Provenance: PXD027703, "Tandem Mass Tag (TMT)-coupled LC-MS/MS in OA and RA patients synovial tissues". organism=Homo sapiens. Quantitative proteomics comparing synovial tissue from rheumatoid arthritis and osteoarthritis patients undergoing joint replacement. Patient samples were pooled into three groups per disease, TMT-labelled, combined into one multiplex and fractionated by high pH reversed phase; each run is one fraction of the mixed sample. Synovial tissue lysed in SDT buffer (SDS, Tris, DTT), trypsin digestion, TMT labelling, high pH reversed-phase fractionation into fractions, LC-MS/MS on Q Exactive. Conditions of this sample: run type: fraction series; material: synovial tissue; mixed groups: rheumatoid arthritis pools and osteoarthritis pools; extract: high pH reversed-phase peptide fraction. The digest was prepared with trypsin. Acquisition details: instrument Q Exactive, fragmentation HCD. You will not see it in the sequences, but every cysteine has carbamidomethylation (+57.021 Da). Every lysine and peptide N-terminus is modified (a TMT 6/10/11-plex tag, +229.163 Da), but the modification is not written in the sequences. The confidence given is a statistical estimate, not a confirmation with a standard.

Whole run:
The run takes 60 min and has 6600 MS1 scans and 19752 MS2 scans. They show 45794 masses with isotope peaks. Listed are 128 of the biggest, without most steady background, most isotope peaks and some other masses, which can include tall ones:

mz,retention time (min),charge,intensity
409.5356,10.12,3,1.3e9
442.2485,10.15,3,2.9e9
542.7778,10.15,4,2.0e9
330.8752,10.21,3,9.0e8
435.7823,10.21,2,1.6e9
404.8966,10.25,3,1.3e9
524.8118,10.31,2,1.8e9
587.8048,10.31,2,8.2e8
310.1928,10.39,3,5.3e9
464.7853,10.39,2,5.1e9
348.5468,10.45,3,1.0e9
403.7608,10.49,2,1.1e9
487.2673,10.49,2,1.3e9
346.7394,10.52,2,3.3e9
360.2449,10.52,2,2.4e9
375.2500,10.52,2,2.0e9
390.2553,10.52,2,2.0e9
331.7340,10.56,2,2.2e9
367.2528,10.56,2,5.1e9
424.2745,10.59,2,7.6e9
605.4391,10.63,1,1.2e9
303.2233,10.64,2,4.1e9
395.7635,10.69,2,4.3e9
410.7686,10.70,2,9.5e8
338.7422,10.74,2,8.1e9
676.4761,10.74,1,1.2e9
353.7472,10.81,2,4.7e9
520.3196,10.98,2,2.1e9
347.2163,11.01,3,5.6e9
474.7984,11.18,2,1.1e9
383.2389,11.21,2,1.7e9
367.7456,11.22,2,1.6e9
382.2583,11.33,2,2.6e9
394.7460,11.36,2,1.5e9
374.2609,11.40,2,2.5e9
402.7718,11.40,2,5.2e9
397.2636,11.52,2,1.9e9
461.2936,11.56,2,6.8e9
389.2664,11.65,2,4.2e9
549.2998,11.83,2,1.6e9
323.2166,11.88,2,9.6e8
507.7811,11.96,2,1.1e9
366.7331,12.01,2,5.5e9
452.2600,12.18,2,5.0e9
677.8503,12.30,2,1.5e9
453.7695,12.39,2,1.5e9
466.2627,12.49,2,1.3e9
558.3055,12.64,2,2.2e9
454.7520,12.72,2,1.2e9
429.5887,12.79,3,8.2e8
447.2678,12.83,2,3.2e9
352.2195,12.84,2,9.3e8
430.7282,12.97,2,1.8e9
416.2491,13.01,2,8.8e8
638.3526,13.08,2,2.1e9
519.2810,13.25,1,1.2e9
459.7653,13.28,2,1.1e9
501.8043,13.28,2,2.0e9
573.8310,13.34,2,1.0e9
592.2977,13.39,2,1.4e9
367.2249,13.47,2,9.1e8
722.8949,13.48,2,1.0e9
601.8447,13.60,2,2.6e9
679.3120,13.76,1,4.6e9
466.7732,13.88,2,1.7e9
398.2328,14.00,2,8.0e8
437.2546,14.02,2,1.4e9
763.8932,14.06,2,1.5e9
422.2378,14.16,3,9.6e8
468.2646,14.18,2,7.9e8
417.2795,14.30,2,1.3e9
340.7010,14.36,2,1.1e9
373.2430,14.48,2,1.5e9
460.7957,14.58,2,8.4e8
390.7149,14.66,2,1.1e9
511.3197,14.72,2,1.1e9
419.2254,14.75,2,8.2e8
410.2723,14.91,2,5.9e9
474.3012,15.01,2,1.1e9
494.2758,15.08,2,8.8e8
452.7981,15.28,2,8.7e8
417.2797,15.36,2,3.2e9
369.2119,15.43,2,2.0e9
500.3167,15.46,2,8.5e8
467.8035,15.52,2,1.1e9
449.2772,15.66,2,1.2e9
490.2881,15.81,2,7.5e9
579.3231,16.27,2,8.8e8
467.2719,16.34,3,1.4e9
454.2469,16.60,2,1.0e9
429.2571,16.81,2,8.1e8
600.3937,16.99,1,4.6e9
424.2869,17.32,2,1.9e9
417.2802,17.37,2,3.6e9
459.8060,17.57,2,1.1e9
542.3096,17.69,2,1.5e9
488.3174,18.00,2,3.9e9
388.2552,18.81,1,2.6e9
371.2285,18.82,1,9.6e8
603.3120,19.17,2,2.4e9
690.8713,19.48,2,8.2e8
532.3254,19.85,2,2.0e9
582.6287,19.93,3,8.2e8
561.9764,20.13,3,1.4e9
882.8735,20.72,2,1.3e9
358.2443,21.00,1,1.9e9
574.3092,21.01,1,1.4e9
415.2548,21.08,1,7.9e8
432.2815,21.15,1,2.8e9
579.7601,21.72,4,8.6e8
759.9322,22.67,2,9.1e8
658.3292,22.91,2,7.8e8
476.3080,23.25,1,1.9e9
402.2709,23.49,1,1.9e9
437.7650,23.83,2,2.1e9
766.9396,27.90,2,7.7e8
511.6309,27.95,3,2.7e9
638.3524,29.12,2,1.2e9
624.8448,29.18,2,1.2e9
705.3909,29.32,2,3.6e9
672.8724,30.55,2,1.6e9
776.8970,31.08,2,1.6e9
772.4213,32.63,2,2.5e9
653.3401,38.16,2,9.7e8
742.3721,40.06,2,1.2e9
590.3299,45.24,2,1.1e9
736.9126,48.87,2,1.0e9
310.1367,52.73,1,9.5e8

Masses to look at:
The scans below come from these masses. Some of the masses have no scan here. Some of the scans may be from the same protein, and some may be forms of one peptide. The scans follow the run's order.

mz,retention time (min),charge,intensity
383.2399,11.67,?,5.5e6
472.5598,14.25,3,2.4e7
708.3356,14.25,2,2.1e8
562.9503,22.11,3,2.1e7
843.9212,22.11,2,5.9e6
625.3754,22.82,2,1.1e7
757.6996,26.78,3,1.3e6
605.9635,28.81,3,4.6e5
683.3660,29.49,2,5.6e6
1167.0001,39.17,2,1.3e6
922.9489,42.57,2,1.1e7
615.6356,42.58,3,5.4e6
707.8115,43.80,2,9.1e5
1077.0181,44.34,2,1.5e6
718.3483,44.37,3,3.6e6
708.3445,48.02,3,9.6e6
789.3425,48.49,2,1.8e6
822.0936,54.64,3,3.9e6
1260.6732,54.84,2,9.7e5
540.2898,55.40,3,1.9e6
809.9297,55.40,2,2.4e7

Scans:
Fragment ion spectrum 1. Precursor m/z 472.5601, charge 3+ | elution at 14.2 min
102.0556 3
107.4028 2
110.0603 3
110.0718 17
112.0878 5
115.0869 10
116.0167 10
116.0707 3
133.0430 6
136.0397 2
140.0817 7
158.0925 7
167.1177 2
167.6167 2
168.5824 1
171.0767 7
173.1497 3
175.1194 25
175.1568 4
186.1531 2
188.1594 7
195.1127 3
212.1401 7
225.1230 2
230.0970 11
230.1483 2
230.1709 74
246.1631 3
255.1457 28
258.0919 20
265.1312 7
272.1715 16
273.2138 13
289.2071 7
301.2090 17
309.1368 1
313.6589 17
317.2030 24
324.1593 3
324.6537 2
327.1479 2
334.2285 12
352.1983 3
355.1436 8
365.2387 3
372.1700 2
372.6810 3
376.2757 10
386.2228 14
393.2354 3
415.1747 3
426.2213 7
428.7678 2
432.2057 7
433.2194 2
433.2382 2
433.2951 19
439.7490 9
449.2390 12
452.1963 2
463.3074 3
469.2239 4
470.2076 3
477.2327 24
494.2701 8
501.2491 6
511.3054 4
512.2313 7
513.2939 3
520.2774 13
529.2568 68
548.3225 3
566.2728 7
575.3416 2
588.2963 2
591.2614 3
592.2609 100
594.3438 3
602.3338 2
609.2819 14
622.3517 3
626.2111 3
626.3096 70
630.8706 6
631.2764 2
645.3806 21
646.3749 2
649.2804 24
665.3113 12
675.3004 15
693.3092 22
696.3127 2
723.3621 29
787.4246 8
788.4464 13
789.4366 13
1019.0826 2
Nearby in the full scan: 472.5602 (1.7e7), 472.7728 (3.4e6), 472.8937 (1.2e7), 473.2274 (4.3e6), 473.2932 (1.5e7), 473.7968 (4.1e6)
Peptide: SCDTPPPCPR, probability 99%
Ions assigned: imm. R-NH3 112.0878, imm. C(cam) 133.0430, y(1)-NH3+ 158.0925, int(PP-CO) 167.1177, y(1)+ 175.1194, int(PP) 195.1127, int(PC-CO) 230.0970, tag ion 230.1709, y(2)-NH3+ 255.1457, int(PC) 258.0919, y(4)++ 265.1312, y(2)+ 272.1715, a(1)+ 289.2071, y(5)++ 313.6589, b(1)+ 317.2030, int(PPC) 355.1436, y(3)-NH3+ 415.1747, y(3)+ 432.2057, a(2)+ 449.2390, int(PPPC) 452.1963, b(2)+ 477.2327, y(4)-NH3+ 512.2313, y(4)+ 529.2568, b(3)+ 592.2609, y(5)-NH3+ 609.2819, y(5)+ 626.3096, a(4)+ 665.3113, b(4)-H2O+ 675.3004, b(4)+ 693.3092, y(6)+ 723.3621

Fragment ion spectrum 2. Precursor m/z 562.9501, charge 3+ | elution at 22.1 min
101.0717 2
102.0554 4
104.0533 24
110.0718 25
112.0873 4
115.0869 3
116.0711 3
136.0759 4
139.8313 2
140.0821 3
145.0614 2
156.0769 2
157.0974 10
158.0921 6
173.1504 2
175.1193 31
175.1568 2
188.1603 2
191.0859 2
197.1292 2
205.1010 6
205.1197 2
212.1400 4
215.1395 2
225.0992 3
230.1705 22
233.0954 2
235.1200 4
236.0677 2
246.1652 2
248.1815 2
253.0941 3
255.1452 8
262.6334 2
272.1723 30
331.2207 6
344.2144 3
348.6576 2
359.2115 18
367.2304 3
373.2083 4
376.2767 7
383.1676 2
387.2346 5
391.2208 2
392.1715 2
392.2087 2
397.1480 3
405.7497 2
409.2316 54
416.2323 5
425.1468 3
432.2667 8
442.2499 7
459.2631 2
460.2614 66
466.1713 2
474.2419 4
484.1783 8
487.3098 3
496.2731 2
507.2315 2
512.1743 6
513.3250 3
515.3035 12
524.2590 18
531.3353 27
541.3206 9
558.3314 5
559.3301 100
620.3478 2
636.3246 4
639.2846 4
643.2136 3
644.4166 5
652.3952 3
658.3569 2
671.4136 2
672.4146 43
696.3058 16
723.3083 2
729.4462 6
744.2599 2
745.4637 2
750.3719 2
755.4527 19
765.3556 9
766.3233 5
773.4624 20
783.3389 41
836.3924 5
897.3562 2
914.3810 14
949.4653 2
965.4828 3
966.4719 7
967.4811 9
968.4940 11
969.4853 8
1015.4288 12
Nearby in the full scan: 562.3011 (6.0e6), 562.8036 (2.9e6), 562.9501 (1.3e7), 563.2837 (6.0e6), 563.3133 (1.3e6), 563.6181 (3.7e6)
Peptide: ETVITMSGDDHPR, probability 99%
Ions assigned: imm. E 102.0554, imm. M 104.0533, imm. H 110.0718, imm. R-NH3 112.0873, int(SG) 145.0614, y(1)-NH3+ 158.0921, y(1)+ 175.1193, int(IT-H2O) 197.1292, int(TM-CO) 205.1010, y(3)++ 205.1197, int(IT) 215.1395, int(DH-CO) 225.0992, tag ion 230.1705, int(TM) 233.0954, int(HP) 235.1200, int(DH) 253.0941, y(2)-NH3+ 255.1452, y(4)++ 262.6334, y(2)+ 272.1723, a(1)+ 331.2207, y(6)++ 348.6576, b(1)+ 359.2115, y(7)-H2O++ 383.1676, y(3)-H2O+ 391.2208, y(7)++ 392.1715, y(3)-NH3+ 392.2087, y(3)+ 409.2316, a(2)+ 432.2667, b(2)-H2O+ 442.2499, b(2)+ 460.2614, y(4)-NH3+ 507.2315, y(4)+ 524.2590, a(3)+ 531.3353, b(3)-H2O+ 541.3206, b(3)+ 559.3301, y(5)+ 639.2846, a(4)+ 644.4166, b(4)+ 672.4146, y(6)+ 696.3058, a(5)+ 745.4637, b(5)-H2O+ 755.4527, b(5)+ 773.4624, y(7)+ 783.3389, y(8)-NH3+ 897.3562, y(8)+ 914.3810, y(9)+ 1015.4288

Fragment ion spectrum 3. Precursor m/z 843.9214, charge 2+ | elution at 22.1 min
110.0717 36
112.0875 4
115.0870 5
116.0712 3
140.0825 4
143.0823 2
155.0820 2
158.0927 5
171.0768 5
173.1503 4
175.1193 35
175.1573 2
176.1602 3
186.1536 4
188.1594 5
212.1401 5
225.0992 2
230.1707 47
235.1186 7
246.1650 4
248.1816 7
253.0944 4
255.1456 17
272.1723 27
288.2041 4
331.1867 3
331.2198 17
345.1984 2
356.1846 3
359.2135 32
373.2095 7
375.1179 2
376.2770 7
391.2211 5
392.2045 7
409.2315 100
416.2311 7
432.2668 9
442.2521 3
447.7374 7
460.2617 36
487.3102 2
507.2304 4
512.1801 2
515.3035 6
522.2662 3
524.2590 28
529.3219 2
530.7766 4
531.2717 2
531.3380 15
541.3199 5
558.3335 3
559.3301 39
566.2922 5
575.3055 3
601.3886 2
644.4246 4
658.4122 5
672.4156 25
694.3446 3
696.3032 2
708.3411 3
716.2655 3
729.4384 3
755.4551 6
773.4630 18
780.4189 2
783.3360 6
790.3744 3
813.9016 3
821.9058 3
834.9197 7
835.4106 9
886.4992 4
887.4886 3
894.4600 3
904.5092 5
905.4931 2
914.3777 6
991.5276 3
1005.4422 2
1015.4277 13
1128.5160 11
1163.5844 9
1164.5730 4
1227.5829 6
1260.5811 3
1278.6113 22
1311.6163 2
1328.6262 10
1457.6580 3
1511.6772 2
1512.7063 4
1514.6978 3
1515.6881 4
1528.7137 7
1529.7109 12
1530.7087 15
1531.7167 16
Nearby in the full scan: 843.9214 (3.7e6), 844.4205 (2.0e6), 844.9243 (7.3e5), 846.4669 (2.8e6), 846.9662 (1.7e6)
The same neutral mass as scan 2, in a different charge state and at about the same time. The peaks in common include that scan's y(1)+, y(2)+, y(3)+, y(4)+, y(6)+, y(7)+, y(8)+ and y(9)+.
Peptide: ETVITMSGDDHPR, probability 99%
Ions assigned: imm. H 110.0717, imm. R-NH3 112.0875, y(1)-NH3+ 158.0927, y(1)+ 175.1193, int(DH-CO) 225.0992, tag ion 230.1707, int(HP) 235.1186, int(DH) 253.0944, y(2)-NH3+ 255.1456, y(2)+ 272.1723, a(1)+ 331.2198, b(1)+ 359.2135, int(SGDD) 375.1179, y(3)-H2O+ 391.2211, y(3)-NH3+ 392.2045, y(3)+ 409.2315, a(2)+ 432.2668, b(2)-H2O+ 442.2521, b(2)+ 460.2617, y(4)-NH3+ 507.2304, y(4)+ 524.2590, a(3)+ 531.3380, b(3)-H2O+ 541.3199, b(3)+ 559.3301, b(4)+ 672.4156, y(6)+ 696.3032, b(11)++ 708.3411, b(5)-H2O+ 755.4551, b(5)+ 773.4630, y(7)+ 783.3360, precursor-H2O++ 834.9197, precursor-NH3++ 835.4106, b(6)-H2O+ 886.4992, b(6)+ 904.5092, y(8)+ 914.3777, b(7)+ 991.5276, y(9)+ 1015.4277, y(10)+ 1128.5160, b(9)+ 1163.5844, y(11)+ 1227.5829, b(10)+ 1278.6113, y(12)+ 1328.6262

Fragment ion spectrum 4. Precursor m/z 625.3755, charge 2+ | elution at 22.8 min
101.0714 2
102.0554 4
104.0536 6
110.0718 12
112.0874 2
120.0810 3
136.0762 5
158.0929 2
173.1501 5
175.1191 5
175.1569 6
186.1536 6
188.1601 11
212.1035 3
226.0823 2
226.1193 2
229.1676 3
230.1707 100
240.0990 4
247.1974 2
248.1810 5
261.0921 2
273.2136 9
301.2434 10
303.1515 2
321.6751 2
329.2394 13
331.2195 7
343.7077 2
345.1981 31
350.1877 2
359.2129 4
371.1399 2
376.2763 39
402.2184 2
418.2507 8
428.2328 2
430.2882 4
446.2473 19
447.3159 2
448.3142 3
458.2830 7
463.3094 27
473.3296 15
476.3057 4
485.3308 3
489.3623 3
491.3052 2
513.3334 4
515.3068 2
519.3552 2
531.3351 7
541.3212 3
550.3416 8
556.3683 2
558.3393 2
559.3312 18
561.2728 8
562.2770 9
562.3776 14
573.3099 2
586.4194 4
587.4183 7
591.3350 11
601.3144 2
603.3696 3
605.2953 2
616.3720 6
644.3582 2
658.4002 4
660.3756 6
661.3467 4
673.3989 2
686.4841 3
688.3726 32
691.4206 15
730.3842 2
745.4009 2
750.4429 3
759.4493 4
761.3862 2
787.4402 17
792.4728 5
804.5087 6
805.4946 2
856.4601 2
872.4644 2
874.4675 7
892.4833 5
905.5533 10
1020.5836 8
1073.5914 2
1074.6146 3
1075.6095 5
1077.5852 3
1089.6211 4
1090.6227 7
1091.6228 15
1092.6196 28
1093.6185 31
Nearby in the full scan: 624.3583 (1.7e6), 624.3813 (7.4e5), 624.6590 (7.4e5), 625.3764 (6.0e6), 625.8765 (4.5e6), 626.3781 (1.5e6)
Peptide: DTIEVSK, probability 99%
Ions assigned: imm. E 102.0554, tag ion 230.1707, b(1)+ 345.1981, y(1)+ 376.2763, a(2)+ 418.2507, b(2)-H2O+ 428.2328, b(2)+ 446.2473, y(2)+ 463.3094, a(3)+ 531.3351, b(3)-H2O+ 541.3212, b(3)+ 559.3312, y(3)+ 562.3776, precursor-H2O++ 616.3720, a(4)+ 660.3756, b(4)+ 688.3726, y(4)+ 691.4206, a(5)+ 759.4493, b(5)+ 787.4402, y(5)+ 804.5087, b(6)-H2O+ 856.4601, b(6)+ 874.4675, y(6)+ 905.5533

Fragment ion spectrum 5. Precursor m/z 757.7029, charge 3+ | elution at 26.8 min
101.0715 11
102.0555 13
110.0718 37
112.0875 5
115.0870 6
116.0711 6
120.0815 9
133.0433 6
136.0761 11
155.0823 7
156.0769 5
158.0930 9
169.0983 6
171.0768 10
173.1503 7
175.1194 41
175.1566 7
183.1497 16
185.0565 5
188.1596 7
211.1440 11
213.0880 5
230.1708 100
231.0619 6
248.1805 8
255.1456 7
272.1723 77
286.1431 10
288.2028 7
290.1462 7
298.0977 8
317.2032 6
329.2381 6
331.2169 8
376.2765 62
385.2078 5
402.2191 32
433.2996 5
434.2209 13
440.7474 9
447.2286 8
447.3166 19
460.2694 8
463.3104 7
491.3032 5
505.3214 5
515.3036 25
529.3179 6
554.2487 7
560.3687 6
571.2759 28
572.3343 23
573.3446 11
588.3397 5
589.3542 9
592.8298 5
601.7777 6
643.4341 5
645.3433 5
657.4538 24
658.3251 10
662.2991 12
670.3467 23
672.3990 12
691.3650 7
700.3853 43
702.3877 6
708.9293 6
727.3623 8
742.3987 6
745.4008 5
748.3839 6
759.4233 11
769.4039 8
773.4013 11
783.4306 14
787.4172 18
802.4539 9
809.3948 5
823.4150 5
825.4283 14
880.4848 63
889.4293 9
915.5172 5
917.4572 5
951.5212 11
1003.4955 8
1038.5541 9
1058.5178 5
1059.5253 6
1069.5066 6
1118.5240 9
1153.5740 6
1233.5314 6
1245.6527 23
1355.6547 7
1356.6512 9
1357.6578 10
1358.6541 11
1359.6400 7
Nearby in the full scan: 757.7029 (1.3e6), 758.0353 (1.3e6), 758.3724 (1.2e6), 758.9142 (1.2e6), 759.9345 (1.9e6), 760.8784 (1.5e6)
Peptide: GDIGQSTDDDSAPLVHCVR, probability 99%
Ions assigned: imm. Q 101.0715, imm. H 110.0718, imm. R-NH3 112.0875, imm. C(cam) 133.0433, y(1)-NH3+ 158.0930, y(1)+ 175.1194, tag ion 230.1708, y(4)++ 286.1431, b(2)+ 402.2191, y(3)+ 434.2209, y(7)++ 440.7474, b(3)+ 515.3036, y(4)-NH3+ 554.2487, y(4)+ 571.2759, y(5)+ 670.3467, b(5)+ 700.3853, a(6)+ 759.4233, b(6)-H2O+ 769.4039, y(6)+ 783.4306, b(6)+ 787.4172, y(7)+ 880.4848, y(8)+ 951.5212, b(8)+ 1003.4955, y(9)+ 1038.5541, b(9)+ 1118.5240, y(10)+ 1153.5740

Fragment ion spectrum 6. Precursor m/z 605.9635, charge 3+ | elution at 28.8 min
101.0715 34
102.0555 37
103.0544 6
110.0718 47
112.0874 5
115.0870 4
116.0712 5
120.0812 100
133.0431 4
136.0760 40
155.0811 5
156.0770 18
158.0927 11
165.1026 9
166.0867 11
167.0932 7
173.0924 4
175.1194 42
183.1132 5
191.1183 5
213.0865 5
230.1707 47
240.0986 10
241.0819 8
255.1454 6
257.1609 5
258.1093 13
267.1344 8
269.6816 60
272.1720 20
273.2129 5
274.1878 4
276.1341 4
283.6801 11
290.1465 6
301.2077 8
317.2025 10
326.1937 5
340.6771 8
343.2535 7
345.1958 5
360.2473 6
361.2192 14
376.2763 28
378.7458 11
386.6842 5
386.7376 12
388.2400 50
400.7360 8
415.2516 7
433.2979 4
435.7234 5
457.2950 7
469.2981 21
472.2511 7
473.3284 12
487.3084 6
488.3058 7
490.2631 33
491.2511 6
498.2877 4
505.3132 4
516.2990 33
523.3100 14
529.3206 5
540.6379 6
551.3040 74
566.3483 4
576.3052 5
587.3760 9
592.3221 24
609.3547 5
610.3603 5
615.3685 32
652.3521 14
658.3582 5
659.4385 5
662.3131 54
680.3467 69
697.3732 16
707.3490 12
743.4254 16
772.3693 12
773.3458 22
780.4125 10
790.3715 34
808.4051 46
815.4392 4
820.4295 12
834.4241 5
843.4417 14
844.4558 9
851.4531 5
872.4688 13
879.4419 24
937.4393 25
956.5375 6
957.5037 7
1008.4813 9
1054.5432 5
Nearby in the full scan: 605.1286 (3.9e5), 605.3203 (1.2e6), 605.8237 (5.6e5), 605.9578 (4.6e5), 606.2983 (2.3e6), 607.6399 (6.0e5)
Peptide: SAYEQAFQGDESVR, probability 99%
Ions assigned: imm. Q 101.0715, imm. E 102.0555, imm. R-NH3 112.0874, imm. F 120.0812, imm. Y 136.0760, y(1)-NH3+ 158.0927, y(1)+ 175.1194, tag ion 230.1707, int(EQ-H2O) 240.0986, y(2)-NH3+ 257.1609, int(EQ) 258.1093, y(2)+ 274.1878, int(FQ) 276.1341, b(1)+ 317.2025, a(2)+ 360.2473, y(3)+ 361.2192, y(7)-H2O++ 386.6842, b(2)+ 388.2400, y(4)-H2O+ 472.2511, y(4)+ 490.2631, a(3)+ 523.3100, b(3)+ 551.3040, a(4)+ 652.3521, y(6)+ 662.3131, b(4)+ 680.3467, y(7)-NH3+ 773.3458, a(5)+ 780.4125, y(7)+ 790.3715, b(5)+ 808.4051, a(6)+ 851.4531, b(6)+ 879.4419, y(8)+ 937.4393, y(9)+ 1008.4813

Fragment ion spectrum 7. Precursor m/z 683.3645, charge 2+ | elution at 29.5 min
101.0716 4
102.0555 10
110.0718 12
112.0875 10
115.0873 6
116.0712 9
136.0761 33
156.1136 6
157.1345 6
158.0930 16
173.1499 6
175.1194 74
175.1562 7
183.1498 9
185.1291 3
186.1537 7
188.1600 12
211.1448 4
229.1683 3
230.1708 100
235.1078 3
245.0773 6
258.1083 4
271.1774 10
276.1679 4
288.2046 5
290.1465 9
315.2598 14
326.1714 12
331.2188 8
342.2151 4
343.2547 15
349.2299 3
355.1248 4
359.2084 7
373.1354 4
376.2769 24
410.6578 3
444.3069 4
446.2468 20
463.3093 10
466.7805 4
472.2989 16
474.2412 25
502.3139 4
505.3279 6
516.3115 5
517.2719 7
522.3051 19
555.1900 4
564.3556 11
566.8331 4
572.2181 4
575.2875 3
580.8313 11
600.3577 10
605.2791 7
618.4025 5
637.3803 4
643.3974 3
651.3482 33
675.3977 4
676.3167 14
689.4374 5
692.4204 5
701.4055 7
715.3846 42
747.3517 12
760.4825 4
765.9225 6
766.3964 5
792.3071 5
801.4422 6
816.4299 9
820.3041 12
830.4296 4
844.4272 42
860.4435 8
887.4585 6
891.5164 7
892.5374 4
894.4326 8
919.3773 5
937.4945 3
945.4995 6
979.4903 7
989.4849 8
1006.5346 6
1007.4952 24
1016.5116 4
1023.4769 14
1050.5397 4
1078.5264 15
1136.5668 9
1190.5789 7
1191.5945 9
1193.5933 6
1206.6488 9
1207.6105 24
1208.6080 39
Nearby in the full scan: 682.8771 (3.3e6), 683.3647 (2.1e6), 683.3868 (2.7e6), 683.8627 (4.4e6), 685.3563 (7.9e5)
Peptide: LEQDEYALR, probability 99%
Ions assigned: imm. Q 101.0716, imm. E 102.0555, imm. R-NH3 112.0875, imm. Y 136.0761, y(1)-NH3+ 158.0930, y(1)+ 175.1194, tag ion 230.1708, y(2)-NH3+ 271.1774, y(2)+ 288.2046, a(1)+ 315.2598, y(3)-NH3+ 342.2151, b(1)+ 343.2547, int(EQD-H2O) 355.1248, int(EQD) 373.1354, a(2)+ 444.3069, b(2)+ 472.2989, y(4)+ 522.3051, b(3)+ 600.3577, y(5)+ 651.3482, b(4)+ 715.3846, a(5)+ 816.4299, b(5)+ 844.4272, y(7)+ 894.4326, a(6)+ 979.4903, b(6)-H2O+ 989.4849, b(6)+ 1007.4952, y(8)+ 1023.4769, a(7)+ 1050.5397, b(7)+ 1078.5264
Likely co-fragmented peptide: EDMAALEK/2 at m/z 682.88, with y(1)+ 376.2769, b(2)+ 474.2412, b(3)+ 605.2791, y(3)+ 618.4025, b(4)+ 676.3167, y(4)+ 689.4374, b(5)+ 747.3517, y(5)+ 760.4825, b(6)+ 860.4435, y(6)+ 891.5164

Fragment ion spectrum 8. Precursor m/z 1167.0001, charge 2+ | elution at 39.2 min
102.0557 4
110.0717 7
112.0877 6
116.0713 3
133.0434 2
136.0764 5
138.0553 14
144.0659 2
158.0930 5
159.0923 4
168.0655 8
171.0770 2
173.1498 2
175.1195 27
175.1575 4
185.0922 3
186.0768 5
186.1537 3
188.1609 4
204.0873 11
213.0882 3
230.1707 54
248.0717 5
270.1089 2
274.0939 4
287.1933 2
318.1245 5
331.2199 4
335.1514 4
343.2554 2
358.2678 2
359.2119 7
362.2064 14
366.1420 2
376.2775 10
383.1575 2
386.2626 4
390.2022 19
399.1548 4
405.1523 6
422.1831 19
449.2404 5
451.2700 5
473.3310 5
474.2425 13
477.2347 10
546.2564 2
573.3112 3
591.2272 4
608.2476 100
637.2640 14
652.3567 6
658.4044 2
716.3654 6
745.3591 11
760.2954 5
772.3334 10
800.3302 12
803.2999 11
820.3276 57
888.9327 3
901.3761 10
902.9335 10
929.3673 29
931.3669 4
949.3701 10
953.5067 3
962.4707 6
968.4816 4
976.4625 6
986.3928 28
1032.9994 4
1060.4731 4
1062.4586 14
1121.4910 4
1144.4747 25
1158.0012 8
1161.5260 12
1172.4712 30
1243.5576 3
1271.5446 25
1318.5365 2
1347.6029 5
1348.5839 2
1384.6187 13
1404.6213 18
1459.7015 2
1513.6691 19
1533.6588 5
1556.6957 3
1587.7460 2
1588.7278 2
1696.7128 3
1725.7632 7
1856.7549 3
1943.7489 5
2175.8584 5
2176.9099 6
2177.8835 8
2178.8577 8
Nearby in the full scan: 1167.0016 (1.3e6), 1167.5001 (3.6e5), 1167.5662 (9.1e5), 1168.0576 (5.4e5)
Peptide: CSCYEGWVLEPDGESCR, probability 99%
Ions assigned: imm. E 102.0557, imm. R-NH3 112.0877, imm. C(cam) 133.0434, imm. Y 136.0764, y(1)-NH3+ 158.0930, imm. W 159.0923, y(1)+ 175.1195, int(PD-CO) 185.0922, int(PD) 213.0882, tag ion 230.1707, int(SC) 248.0717, int(PDG) 270.1089, y(2)-NH3+ 318.1245, y(2)+ 335.1514, a(1)+ 362.2064, b(1)+ 390.2022, int(EPDG) 399.1548, y(3)-NH3+ 405.1523, y(3)+ 422.1831, a(2)+ 449.2404, b(2)+ 477.2347, y(5)-NH3+ 591.2272, y(5)+ 608.2476, b(3)+ 637.2640, a(4)+ 772.3334, b(4)+ 800.3302, y(7)-NH3+ 803.2999, y(7)+ 820.3276, a(5)+ 901.3761, b(5)+ 929.3673, y(8)-H2O+ 931.3669, y(8)+ 949.3701, b(6)+ 986.3928, y(9)+ 1062.4586, a(7)+ 1144.4747, precursor-H2O++ 1158.0012, y(10)+ 1161.5260, b(7)+ 1172.4712, b(8)+ 1271.5446, y(11)+ 1347.6029, b(9)+ 1384.6187, y(12)+ 1404.6213, b(10)+ 1513.6691, y(13)+ 1533.6588, y(14)+ 1696.7128, b(12)+ 1725.7632, y(15)+ 1856.7549

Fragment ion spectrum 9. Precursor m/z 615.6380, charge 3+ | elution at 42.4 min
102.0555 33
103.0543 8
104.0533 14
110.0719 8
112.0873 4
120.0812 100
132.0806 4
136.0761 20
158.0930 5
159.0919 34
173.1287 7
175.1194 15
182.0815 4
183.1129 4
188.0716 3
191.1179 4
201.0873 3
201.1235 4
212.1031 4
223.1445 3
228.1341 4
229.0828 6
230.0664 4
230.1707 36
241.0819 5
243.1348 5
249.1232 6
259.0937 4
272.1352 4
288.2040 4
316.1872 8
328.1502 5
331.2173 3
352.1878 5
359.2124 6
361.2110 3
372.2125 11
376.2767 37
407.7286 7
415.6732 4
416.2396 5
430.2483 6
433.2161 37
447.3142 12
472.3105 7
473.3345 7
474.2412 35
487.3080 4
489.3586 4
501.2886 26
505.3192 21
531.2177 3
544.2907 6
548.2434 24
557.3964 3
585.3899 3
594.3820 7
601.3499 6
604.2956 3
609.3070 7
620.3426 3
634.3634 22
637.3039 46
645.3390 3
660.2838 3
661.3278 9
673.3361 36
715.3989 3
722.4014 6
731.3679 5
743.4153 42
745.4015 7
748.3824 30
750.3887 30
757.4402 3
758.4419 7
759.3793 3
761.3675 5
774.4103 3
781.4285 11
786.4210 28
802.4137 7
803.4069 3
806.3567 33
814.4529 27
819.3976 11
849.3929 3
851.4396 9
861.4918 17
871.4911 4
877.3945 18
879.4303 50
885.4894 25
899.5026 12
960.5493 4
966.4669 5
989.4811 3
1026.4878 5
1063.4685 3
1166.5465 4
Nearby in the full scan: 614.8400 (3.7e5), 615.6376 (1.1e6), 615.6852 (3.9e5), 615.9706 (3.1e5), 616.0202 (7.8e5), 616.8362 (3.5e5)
Peptide: EDYIEFASLDGSNR, probability 99%
Ions assigned: imm. E 102.0555, imm. R-NH3 112.0873, imm. F 120.0812, imm. Y 136.0761, y(1)-NH3+ 158.0930, y(1)+ 175.1194, tag ion 230.1707, y(2)-NH3+ 272.1352, a(1)+ 331.2173, b(1)+ 359.2124, y(4)+ 433.2161, b(2)+ 474.2412, y(5)-NH3+ 531.2177, y(5)+ 548.2434, a(3)+ 609.3070, b(3)+ 637.3039, y(6)+ 661.3278, b(4)+ 750.3887, y(8)+ 819.3976, a(5)+ 851.4396, b(5)+ 879.4303, y(9)+ 966.4669
Likely co-fragmented peptide: EAALEAAVLNKEE/3 at m/z 615.68, with b(2)+ 430.2483, b(3)+ 501.2886, y(3)+ 634.3634, b(5)+ 743.4153, b(6)+ 814.4529, y(5)+ 861.4918, b(7)+ 885.4894

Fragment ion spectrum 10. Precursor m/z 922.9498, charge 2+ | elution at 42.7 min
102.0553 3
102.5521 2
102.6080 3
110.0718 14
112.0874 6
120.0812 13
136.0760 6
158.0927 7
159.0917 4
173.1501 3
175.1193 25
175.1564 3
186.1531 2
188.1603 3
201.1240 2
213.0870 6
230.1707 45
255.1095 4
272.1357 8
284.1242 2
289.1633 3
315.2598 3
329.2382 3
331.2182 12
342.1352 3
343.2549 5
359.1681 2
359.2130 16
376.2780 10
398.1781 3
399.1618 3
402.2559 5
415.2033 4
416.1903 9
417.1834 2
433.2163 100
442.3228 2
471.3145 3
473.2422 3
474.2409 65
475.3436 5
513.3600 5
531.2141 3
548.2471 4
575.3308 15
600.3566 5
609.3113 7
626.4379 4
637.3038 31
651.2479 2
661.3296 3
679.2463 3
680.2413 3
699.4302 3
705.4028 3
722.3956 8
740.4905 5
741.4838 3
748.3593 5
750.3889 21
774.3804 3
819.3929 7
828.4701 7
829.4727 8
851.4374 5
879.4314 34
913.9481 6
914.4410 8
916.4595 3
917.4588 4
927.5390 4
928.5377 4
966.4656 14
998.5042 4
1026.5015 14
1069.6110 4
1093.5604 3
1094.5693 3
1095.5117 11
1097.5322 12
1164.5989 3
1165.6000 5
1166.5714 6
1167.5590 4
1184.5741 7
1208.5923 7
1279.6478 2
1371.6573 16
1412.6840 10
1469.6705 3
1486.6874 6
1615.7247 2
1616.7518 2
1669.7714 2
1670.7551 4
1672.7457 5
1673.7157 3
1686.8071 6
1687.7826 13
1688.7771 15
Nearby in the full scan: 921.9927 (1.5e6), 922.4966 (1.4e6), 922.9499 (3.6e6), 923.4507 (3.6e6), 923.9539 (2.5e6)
The same neutral mass as scan 9, at another charge and at about the same time. Recurring here: that scan's b(4)+, b(5)+, y(1)+, y(4)+, y(5)+, y(6)+, y(8)+ and y(9)+.
Peptide: EDYIEFASLDGSNR, probability 99%
Ions assigned: imm. E 102.0553, imm. R-NH3 112.0874, imm. F 120.0812, imm. Y 136.0760, y(1)-NH3+ 158.0927, y(1)+ 175.1193, int(SL) 201.1240, tag ion 230.1707, y(2)-NH3+ 272.1357, y(2)+ 289.1633, a(1)+ 331.2182, y(3)-NH3+ 359.1681, b(1)+ 359.2130, y(4)-H2O+ 415.2033, y(4)-NH3+ 416.1903, y(4)+ 433.2163, b(2)+ 474.2409, y(5)-NH3+ 531.2141, y(5)+ 548.2471, a(3)+ 609.3113, b(3)+ 637.3038, y(6)+ 661.3296, a(4)+ 722.3956, y(7)+ 748.3593, b(4)+ 750.3889, y(8)+ 819.3929, a(5)+ 851.4374, b(5)+ 879.4314, precursor-H2O++ 913.9481, precursor-NH3++ 914.4410, y(9)+ 966.4656, a(6)+ 998.5042, b(6)+ 1026.5015, y(10)+ 1095.5117, b(7)+ 1097.5322, b(8)-H2O+ 1166.5714, b(8)+ 1184.5741, y(11)+ 1208.5923, b(9)-H2O+ 1279.6478, y(12)+ 1371.6573, b(10)+ 1412.6840, y(13)+ 1486.6874

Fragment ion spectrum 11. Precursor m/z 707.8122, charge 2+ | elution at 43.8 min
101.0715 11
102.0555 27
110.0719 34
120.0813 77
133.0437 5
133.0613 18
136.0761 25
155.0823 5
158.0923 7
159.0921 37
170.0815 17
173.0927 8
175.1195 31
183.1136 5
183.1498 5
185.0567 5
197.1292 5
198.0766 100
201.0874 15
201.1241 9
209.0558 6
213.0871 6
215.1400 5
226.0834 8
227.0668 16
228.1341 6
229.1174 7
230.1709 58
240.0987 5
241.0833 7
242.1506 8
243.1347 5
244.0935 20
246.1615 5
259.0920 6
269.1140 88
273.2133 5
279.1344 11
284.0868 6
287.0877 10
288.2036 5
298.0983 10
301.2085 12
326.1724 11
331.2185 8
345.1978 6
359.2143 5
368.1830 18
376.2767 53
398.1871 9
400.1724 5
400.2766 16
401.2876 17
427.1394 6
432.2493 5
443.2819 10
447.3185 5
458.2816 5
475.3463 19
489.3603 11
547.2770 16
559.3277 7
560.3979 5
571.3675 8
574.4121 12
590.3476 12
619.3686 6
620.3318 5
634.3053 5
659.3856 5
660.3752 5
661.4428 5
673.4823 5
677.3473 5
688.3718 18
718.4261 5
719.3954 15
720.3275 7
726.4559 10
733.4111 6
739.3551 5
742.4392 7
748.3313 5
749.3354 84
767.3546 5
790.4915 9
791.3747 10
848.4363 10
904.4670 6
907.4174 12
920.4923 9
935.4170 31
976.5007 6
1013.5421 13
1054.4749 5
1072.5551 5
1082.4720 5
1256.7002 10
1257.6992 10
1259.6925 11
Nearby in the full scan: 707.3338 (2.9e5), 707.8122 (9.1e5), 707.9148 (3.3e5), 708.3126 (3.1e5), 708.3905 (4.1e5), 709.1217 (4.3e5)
Peptide: AMDSDWFAEN, probability 99%
Ions assigned: imm. E 102.0555, imm. F 120.0813, y(1)+ 133.0613, imm. W 159.0921, tag ion 230.1709, y(2)-H2O+ 244.0935, a(1)+ 273.2133, b(1)+ 301.2085, b(2)+ 432.2493, b(3)+ 547.2770, b(4)+ 634.3053, b(5)+ 749.3354, a(6)+ 907.4174, b(6)+ 935.4170

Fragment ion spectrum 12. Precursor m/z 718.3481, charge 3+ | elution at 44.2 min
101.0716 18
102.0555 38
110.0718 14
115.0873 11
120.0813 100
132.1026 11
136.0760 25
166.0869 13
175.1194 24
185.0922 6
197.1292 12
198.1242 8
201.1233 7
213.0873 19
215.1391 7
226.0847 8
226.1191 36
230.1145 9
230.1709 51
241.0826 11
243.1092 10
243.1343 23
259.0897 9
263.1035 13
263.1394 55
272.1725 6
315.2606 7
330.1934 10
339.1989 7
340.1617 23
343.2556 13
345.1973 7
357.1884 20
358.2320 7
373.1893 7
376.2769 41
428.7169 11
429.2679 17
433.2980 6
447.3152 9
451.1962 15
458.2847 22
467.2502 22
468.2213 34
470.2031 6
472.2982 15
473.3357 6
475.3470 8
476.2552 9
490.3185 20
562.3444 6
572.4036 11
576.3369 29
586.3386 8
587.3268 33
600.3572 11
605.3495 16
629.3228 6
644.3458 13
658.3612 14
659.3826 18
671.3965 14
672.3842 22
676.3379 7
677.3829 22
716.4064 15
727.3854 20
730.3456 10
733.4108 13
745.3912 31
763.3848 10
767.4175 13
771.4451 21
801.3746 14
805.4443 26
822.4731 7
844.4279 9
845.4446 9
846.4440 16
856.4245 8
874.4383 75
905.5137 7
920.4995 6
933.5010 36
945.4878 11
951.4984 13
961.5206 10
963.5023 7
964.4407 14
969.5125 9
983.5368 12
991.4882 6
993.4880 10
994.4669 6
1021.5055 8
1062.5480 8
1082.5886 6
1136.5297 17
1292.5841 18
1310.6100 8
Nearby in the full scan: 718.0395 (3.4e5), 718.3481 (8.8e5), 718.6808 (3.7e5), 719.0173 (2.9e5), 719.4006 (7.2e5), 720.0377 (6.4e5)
Peptide: LEDGTEFDSSLPQNQPF, probability 99%
Ions assigned: imm. Q 101.0716, imm. E 102.0555, imm. F 120.0813, y(1)+ 166.0869, tag ion 230.1709, y(2)+ 263.1394, a(1)+ 315.2606, int(PQN) 340.1617, b(1)+ 343.2556, y(3)-H2O+ 373.1893, int(PQNQ) 468.2213, b(2)+ 472.2982, b(3)+ 587.3268, b(4)+ 644.3458, b(5)-H2O+ 727.3854, y(6)+ 730.3456, b(5)+ 745.3912, a(6)+ 846.4440, b(6)-H2O+ 856.4245, b(6)+ 874.4383, b(7)+ 1021.5055, b(8)+ 1136.5297, b(10)-H2O+ 1292.5841, b(10)+ 1310.6100

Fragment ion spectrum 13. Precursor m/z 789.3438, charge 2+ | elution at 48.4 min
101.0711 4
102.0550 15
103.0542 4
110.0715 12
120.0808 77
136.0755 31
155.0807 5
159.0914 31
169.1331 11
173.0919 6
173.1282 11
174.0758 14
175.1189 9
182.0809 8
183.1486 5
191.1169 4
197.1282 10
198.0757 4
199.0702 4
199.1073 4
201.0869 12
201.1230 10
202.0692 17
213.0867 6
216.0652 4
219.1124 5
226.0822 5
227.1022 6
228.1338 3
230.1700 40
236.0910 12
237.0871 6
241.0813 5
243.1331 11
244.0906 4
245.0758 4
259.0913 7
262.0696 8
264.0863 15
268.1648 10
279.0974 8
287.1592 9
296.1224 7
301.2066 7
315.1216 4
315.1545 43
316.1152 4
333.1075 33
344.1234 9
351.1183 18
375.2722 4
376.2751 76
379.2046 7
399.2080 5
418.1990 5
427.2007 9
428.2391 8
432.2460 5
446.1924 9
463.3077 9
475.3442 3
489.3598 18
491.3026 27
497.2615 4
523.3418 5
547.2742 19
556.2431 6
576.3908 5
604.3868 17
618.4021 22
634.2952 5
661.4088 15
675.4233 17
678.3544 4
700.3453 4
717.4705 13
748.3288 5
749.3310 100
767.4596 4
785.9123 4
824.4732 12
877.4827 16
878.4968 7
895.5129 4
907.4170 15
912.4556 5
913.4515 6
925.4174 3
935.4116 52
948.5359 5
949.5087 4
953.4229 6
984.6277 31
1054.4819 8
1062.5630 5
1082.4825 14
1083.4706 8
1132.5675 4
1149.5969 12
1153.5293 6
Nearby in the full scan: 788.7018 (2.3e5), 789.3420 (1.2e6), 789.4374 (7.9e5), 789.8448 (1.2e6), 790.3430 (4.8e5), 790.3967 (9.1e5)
Compared with scan 11, the neutral mass is about 163.06 Da heavier. Shared peaks include scan 11's b(1)+, b(2)+, b(3)+, b(5)+ and b(6)+. Moved by the same mass: that scan's y(1)+ to 296.1224 (y(2)+ here).
Peptide: AMDSDWFAENY, probability 99%
Ions assigned: imm. E 102.0550, imm. F 120.0808, imm. Y 136.0755, imm. W 159.0914, y(1)+ 182.0809, tag ion 230.1700, y(2)-NH3+ 279.0974, y(2)+ 296.1224, b(1)+ 301.2066, b(2)+ 432.2460, b(3)+ 547.2742, b(5)+ 749.3310, a(6)+ 907.4170, b(6)+ 935.4116, a(7)+ 1054.4819, b(7)+ 1082.4825, b(8)+ 1153.5293

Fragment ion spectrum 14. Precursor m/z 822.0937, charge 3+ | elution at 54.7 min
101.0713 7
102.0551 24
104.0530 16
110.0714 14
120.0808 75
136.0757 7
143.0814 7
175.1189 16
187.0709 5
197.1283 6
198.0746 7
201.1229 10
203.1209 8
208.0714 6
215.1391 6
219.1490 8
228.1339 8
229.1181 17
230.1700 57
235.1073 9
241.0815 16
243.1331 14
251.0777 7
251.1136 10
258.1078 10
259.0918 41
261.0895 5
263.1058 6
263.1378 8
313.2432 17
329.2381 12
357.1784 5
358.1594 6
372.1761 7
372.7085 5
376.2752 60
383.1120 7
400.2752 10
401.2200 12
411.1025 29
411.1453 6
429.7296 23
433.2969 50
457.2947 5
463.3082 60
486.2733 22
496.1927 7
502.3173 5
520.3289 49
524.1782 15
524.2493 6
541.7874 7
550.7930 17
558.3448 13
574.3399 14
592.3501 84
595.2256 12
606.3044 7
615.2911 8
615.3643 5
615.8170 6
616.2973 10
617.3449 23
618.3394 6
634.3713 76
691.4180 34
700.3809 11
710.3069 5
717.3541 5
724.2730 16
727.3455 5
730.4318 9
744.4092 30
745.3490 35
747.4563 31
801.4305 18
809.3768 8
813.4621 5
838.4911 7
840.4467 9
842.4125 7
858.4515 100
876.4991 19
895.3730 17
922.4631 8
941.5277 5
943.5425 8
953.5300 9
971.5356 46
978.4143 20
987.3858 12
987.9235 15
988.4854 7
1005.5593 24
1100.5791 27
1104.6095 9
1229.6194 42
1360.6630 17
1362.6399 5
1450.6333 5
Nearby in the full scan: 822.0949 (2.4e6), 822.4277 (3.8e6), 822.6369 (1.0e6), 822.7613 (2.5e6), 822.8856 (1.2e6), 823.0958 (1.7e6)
Peptide: VAGTGEGGLEEMVEELNSGK, probability 99%
Ions assigned: imm. E 102.0551, imm. M 104.0530, int(GE) 187.0709, int(VE-CO) 201.1229, int(LE-CO) 215.1391, int(LN) 228.1339, int(VE) 229.1181, tag ion 230.1700, int(EE-H2O) 241.0815, int(LE) 243.1331, int(EE) 259.0918, int(EM) 261.0895, b(1)+ 329.2381, int(ELN) 357.1784, int(VEE) 358.1594, int(LEE) 372.1761, y(1)+ 376.2752, b(2)+ 400.2752, y(2)+ 433.2969, b(3)+ 457.2947, y(3)-H2O+ 502.3173, y(3)+ 520.3289, b(4)+ 558.3448, b(5)+ 615.3643, y(4)-NH3+ 617.3449, y(4)+ 634.3713, y(5)-NH3+ 730.4318, b(6)+ 744.4092, y(5)+ 747.4563, b(7)+ 801.4305, b(8)-H2O+ 840.4467, b(8)+ 858.4515, y(6)+ 876.4991, a(9)+ 943.5425, b(9)-H2O+ 953.5300, b(9)+ 971.5356, b(10)+ 1100.5791, y(8)+ 1104.6095, b(11)+ 1229.6194, b(12)+ 1360.6630

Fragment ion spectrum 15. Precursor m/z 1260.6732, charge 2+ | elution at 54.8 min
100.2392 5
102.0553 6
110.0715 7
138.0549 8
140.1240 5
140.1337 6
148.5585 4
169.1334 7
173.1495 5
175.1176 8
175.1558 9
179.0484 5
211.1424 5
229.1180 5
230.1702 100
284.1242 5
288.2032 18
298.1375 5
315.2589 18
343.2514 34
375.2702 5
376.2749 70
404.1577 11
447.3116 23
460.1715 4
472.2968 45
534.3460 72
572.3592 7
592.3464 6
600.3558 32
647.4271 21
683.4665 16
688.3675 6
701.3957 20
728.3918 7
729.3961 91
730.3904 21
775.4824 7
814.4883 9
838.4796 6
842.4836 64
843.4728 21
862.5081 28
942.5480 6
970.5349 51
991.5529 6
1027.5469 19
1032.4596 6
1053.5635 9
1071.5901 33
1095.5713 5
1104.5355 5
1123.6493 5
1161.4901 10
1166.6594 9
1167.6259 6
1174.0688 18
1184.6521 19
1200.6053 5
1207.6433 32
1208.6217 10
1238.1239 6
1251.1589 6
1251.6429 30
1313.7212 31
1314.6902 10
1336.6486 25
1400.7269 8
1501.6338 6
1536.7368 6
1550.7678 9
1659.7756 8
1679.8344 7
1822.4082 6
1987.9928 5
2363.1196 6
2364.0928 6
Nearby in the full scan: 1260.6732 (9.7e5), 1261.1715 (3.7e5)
Peptide: LEQEIQTLESEESQISAK, probability 99%
Ions assigned: imm. E 102.0553, tag ion 230.1702, a(1)+ 315.2589, b(1)+ 343.2514, y(1)+ 376.2749, y(2)+ 447.3116, b(2)+ 472.2968, y(3)+ 534.3460, a(3)+ 572.3592, b(3)+ 600.3558, y(4)+ 647.4271, b(4)+ 729.3961, y(5)+ 775.4824, a(5)+ 814.4883, b(5)+ 842.4836, y(6)+ 862.5081, a(6)+ 942.5480, b(6)+ 970.5349, y(7)+ 991.5529, b(7)-H2O+ 1053.5635, b(7)+ 1071.5901, b(8)-H2O+ 1166.6594, b(8)-NH3+ 1167.6259, b(8)+ 1184.6521, y(9)+ 1207.6433, b(9)+ 1313.7212, b(10)+ 1400.7269

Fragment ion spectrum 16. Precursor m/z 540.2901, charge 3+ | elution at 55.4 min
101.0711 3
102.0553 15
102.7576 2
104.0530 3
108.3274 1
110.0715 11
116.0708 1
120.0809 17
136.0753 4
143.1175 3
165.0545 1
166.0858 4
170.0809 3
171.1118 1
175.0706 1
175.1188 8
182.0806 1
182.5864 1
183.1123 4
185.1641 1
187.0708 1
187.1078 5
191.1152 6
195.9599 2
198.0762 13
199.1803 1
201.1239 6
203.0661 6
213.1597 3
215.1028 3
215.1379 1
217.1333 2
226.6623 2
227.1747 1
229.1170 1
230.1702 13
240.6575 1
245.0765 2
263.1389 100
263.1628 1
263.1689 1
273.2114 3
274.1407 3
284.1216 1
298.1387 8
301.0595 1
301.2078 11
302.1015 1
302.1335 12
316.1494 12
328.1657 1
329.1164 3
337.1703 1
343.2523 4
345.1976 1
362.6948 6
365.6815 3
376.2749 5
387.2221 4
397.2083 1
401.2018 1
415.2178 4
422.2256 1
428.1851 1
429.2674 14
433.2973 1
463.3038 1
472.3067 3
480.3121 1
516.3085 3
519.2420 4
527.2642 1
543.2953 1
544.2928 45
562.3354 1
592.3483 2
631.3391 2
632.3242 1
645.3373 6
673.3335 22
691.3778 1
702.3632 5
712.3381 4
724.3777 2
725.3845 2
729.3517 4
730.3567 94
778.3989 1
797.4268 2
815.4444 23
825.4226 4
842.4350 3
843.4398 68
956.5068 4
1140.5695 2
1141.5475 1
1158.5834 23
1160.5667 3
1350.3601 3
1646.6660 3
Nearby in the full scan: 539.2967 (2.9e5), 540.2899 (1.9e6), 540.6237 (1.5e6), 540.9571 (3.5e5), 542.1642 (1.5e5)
Peptide: AQDEGLLSDVVPF, probability 99%
Ions assigned: imm. Q 101.0711, imm. E 102.0553, imm. F 120.0809, int(GL-CO) 143.1175, y(1)+ 166.0858, int(GL) 171.1118, int(SD-CO) 175.0706, int(LS-H2O) 183.1123, int(EG) 187.0708, int(DV-CO) 187.1078, int(LL-CO) 199.1803, int(LS) 201.1239, int(SD) 203.0661, int(DV) 215.1028, int(LL) 227.1747, tag ion 230.1702, int(DE) 245.0765, y(2)+ 263.1389, a(1)+ 273.2114, int(SDV-H2O) 284.1216, int(LSD-H2O) 298.1387, b(1)+ 301.2078, int(SDV) 302.1335, int(LSD) 316.1494, int(SDVV) 401.2018, int(LSDV) 415.2178, b(2)+ 429.2674, b(3)-NH3+ 527.2642, b(3)+ 544.2928, a(4)+ 645.3373, b(4)+ 673.3335, a(5)+ 702.3632, b(5)+ 730.3567, a(6)+ 815.4444, b(6)-H2O+ 825.4226, b(6)+ 843.4398, b(9)-H2O+ 1140.5695, b(9)-NH3+ 1141.5475, b(9)+ 1158.5834

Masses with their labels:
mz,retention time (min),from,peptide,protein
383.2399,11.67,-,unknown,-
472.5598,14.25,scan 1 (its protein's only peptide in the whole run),SCDTPPPCPR,IGHG3 (rests on one peptide)
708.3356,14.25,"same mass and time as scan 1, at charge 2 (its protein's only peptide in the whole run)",SCDTPPPCPR,IGHG3 (rests on one peptide)
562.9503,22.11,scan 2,ETVITMSGDDHPR,LRP1
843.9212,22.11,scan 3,ETVITMSGDDHPR,LRP1
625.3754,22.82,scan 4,DTIEVSK,LRP1
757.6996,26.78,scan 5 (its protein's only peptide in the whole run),GDIGQSTDDDSAPLVHCVR,HTT (rests on one peptide)
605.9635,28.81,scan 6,SAYEQAFQGDESVR,LRP1
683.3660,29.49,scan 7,LEQDEYALR,HADHB
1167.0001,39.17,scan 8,CSCYEGWVLEPDGESCR,LRP1
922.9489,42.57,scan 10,EDYIEFASLDGSNR,LRP1
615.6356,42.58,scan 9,EDYIEFASLDGSNR,LRP1
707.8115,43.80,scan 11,AMDSDWFAEN,HADHB
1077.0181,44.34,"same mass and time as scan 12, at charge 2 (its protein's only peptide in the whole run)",LEDGTEFDSSLPQNQPF,FKBP2 (rests on one peptide)
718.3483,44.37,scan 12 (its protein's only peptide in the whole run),LEDGTEFDSSLPQNQPF,FKBP2 (rests on one peptide)
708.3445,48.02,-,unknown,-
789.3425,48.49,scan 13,AMDSDWFAENY,HADHB
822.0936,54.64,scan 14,VAGTGEGGLEEMVEELNSGK,DBNL
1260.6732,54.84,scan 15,LEQEIQTLESEESQISAK,PALM2AKAP2
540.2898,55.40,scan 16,AQDEGLLSDVVPF,HADHB
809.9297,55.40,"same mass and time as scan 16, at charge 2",AQDEGLLSDVVPF,HADHB

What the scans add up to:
- Scans 2, 3, 4, 6, 8, 9 and 10: 5 peptides of Prolow-density lipoprotein receptor-related protein 1 (LRP1, Q07954). These scans cover residues 1246-1262, 2323-2335, 3124-3130, 3210-3223 and 3888-3901 of its 4544 residues.
- Scans 7, 11, 13 and 16: 4 peptides of Trifunctional enzyme subunit beta, mitochondrial (HADHB, P55084). These scans cover residues 239-247, 255-267 and 392-402 of its 474 residues.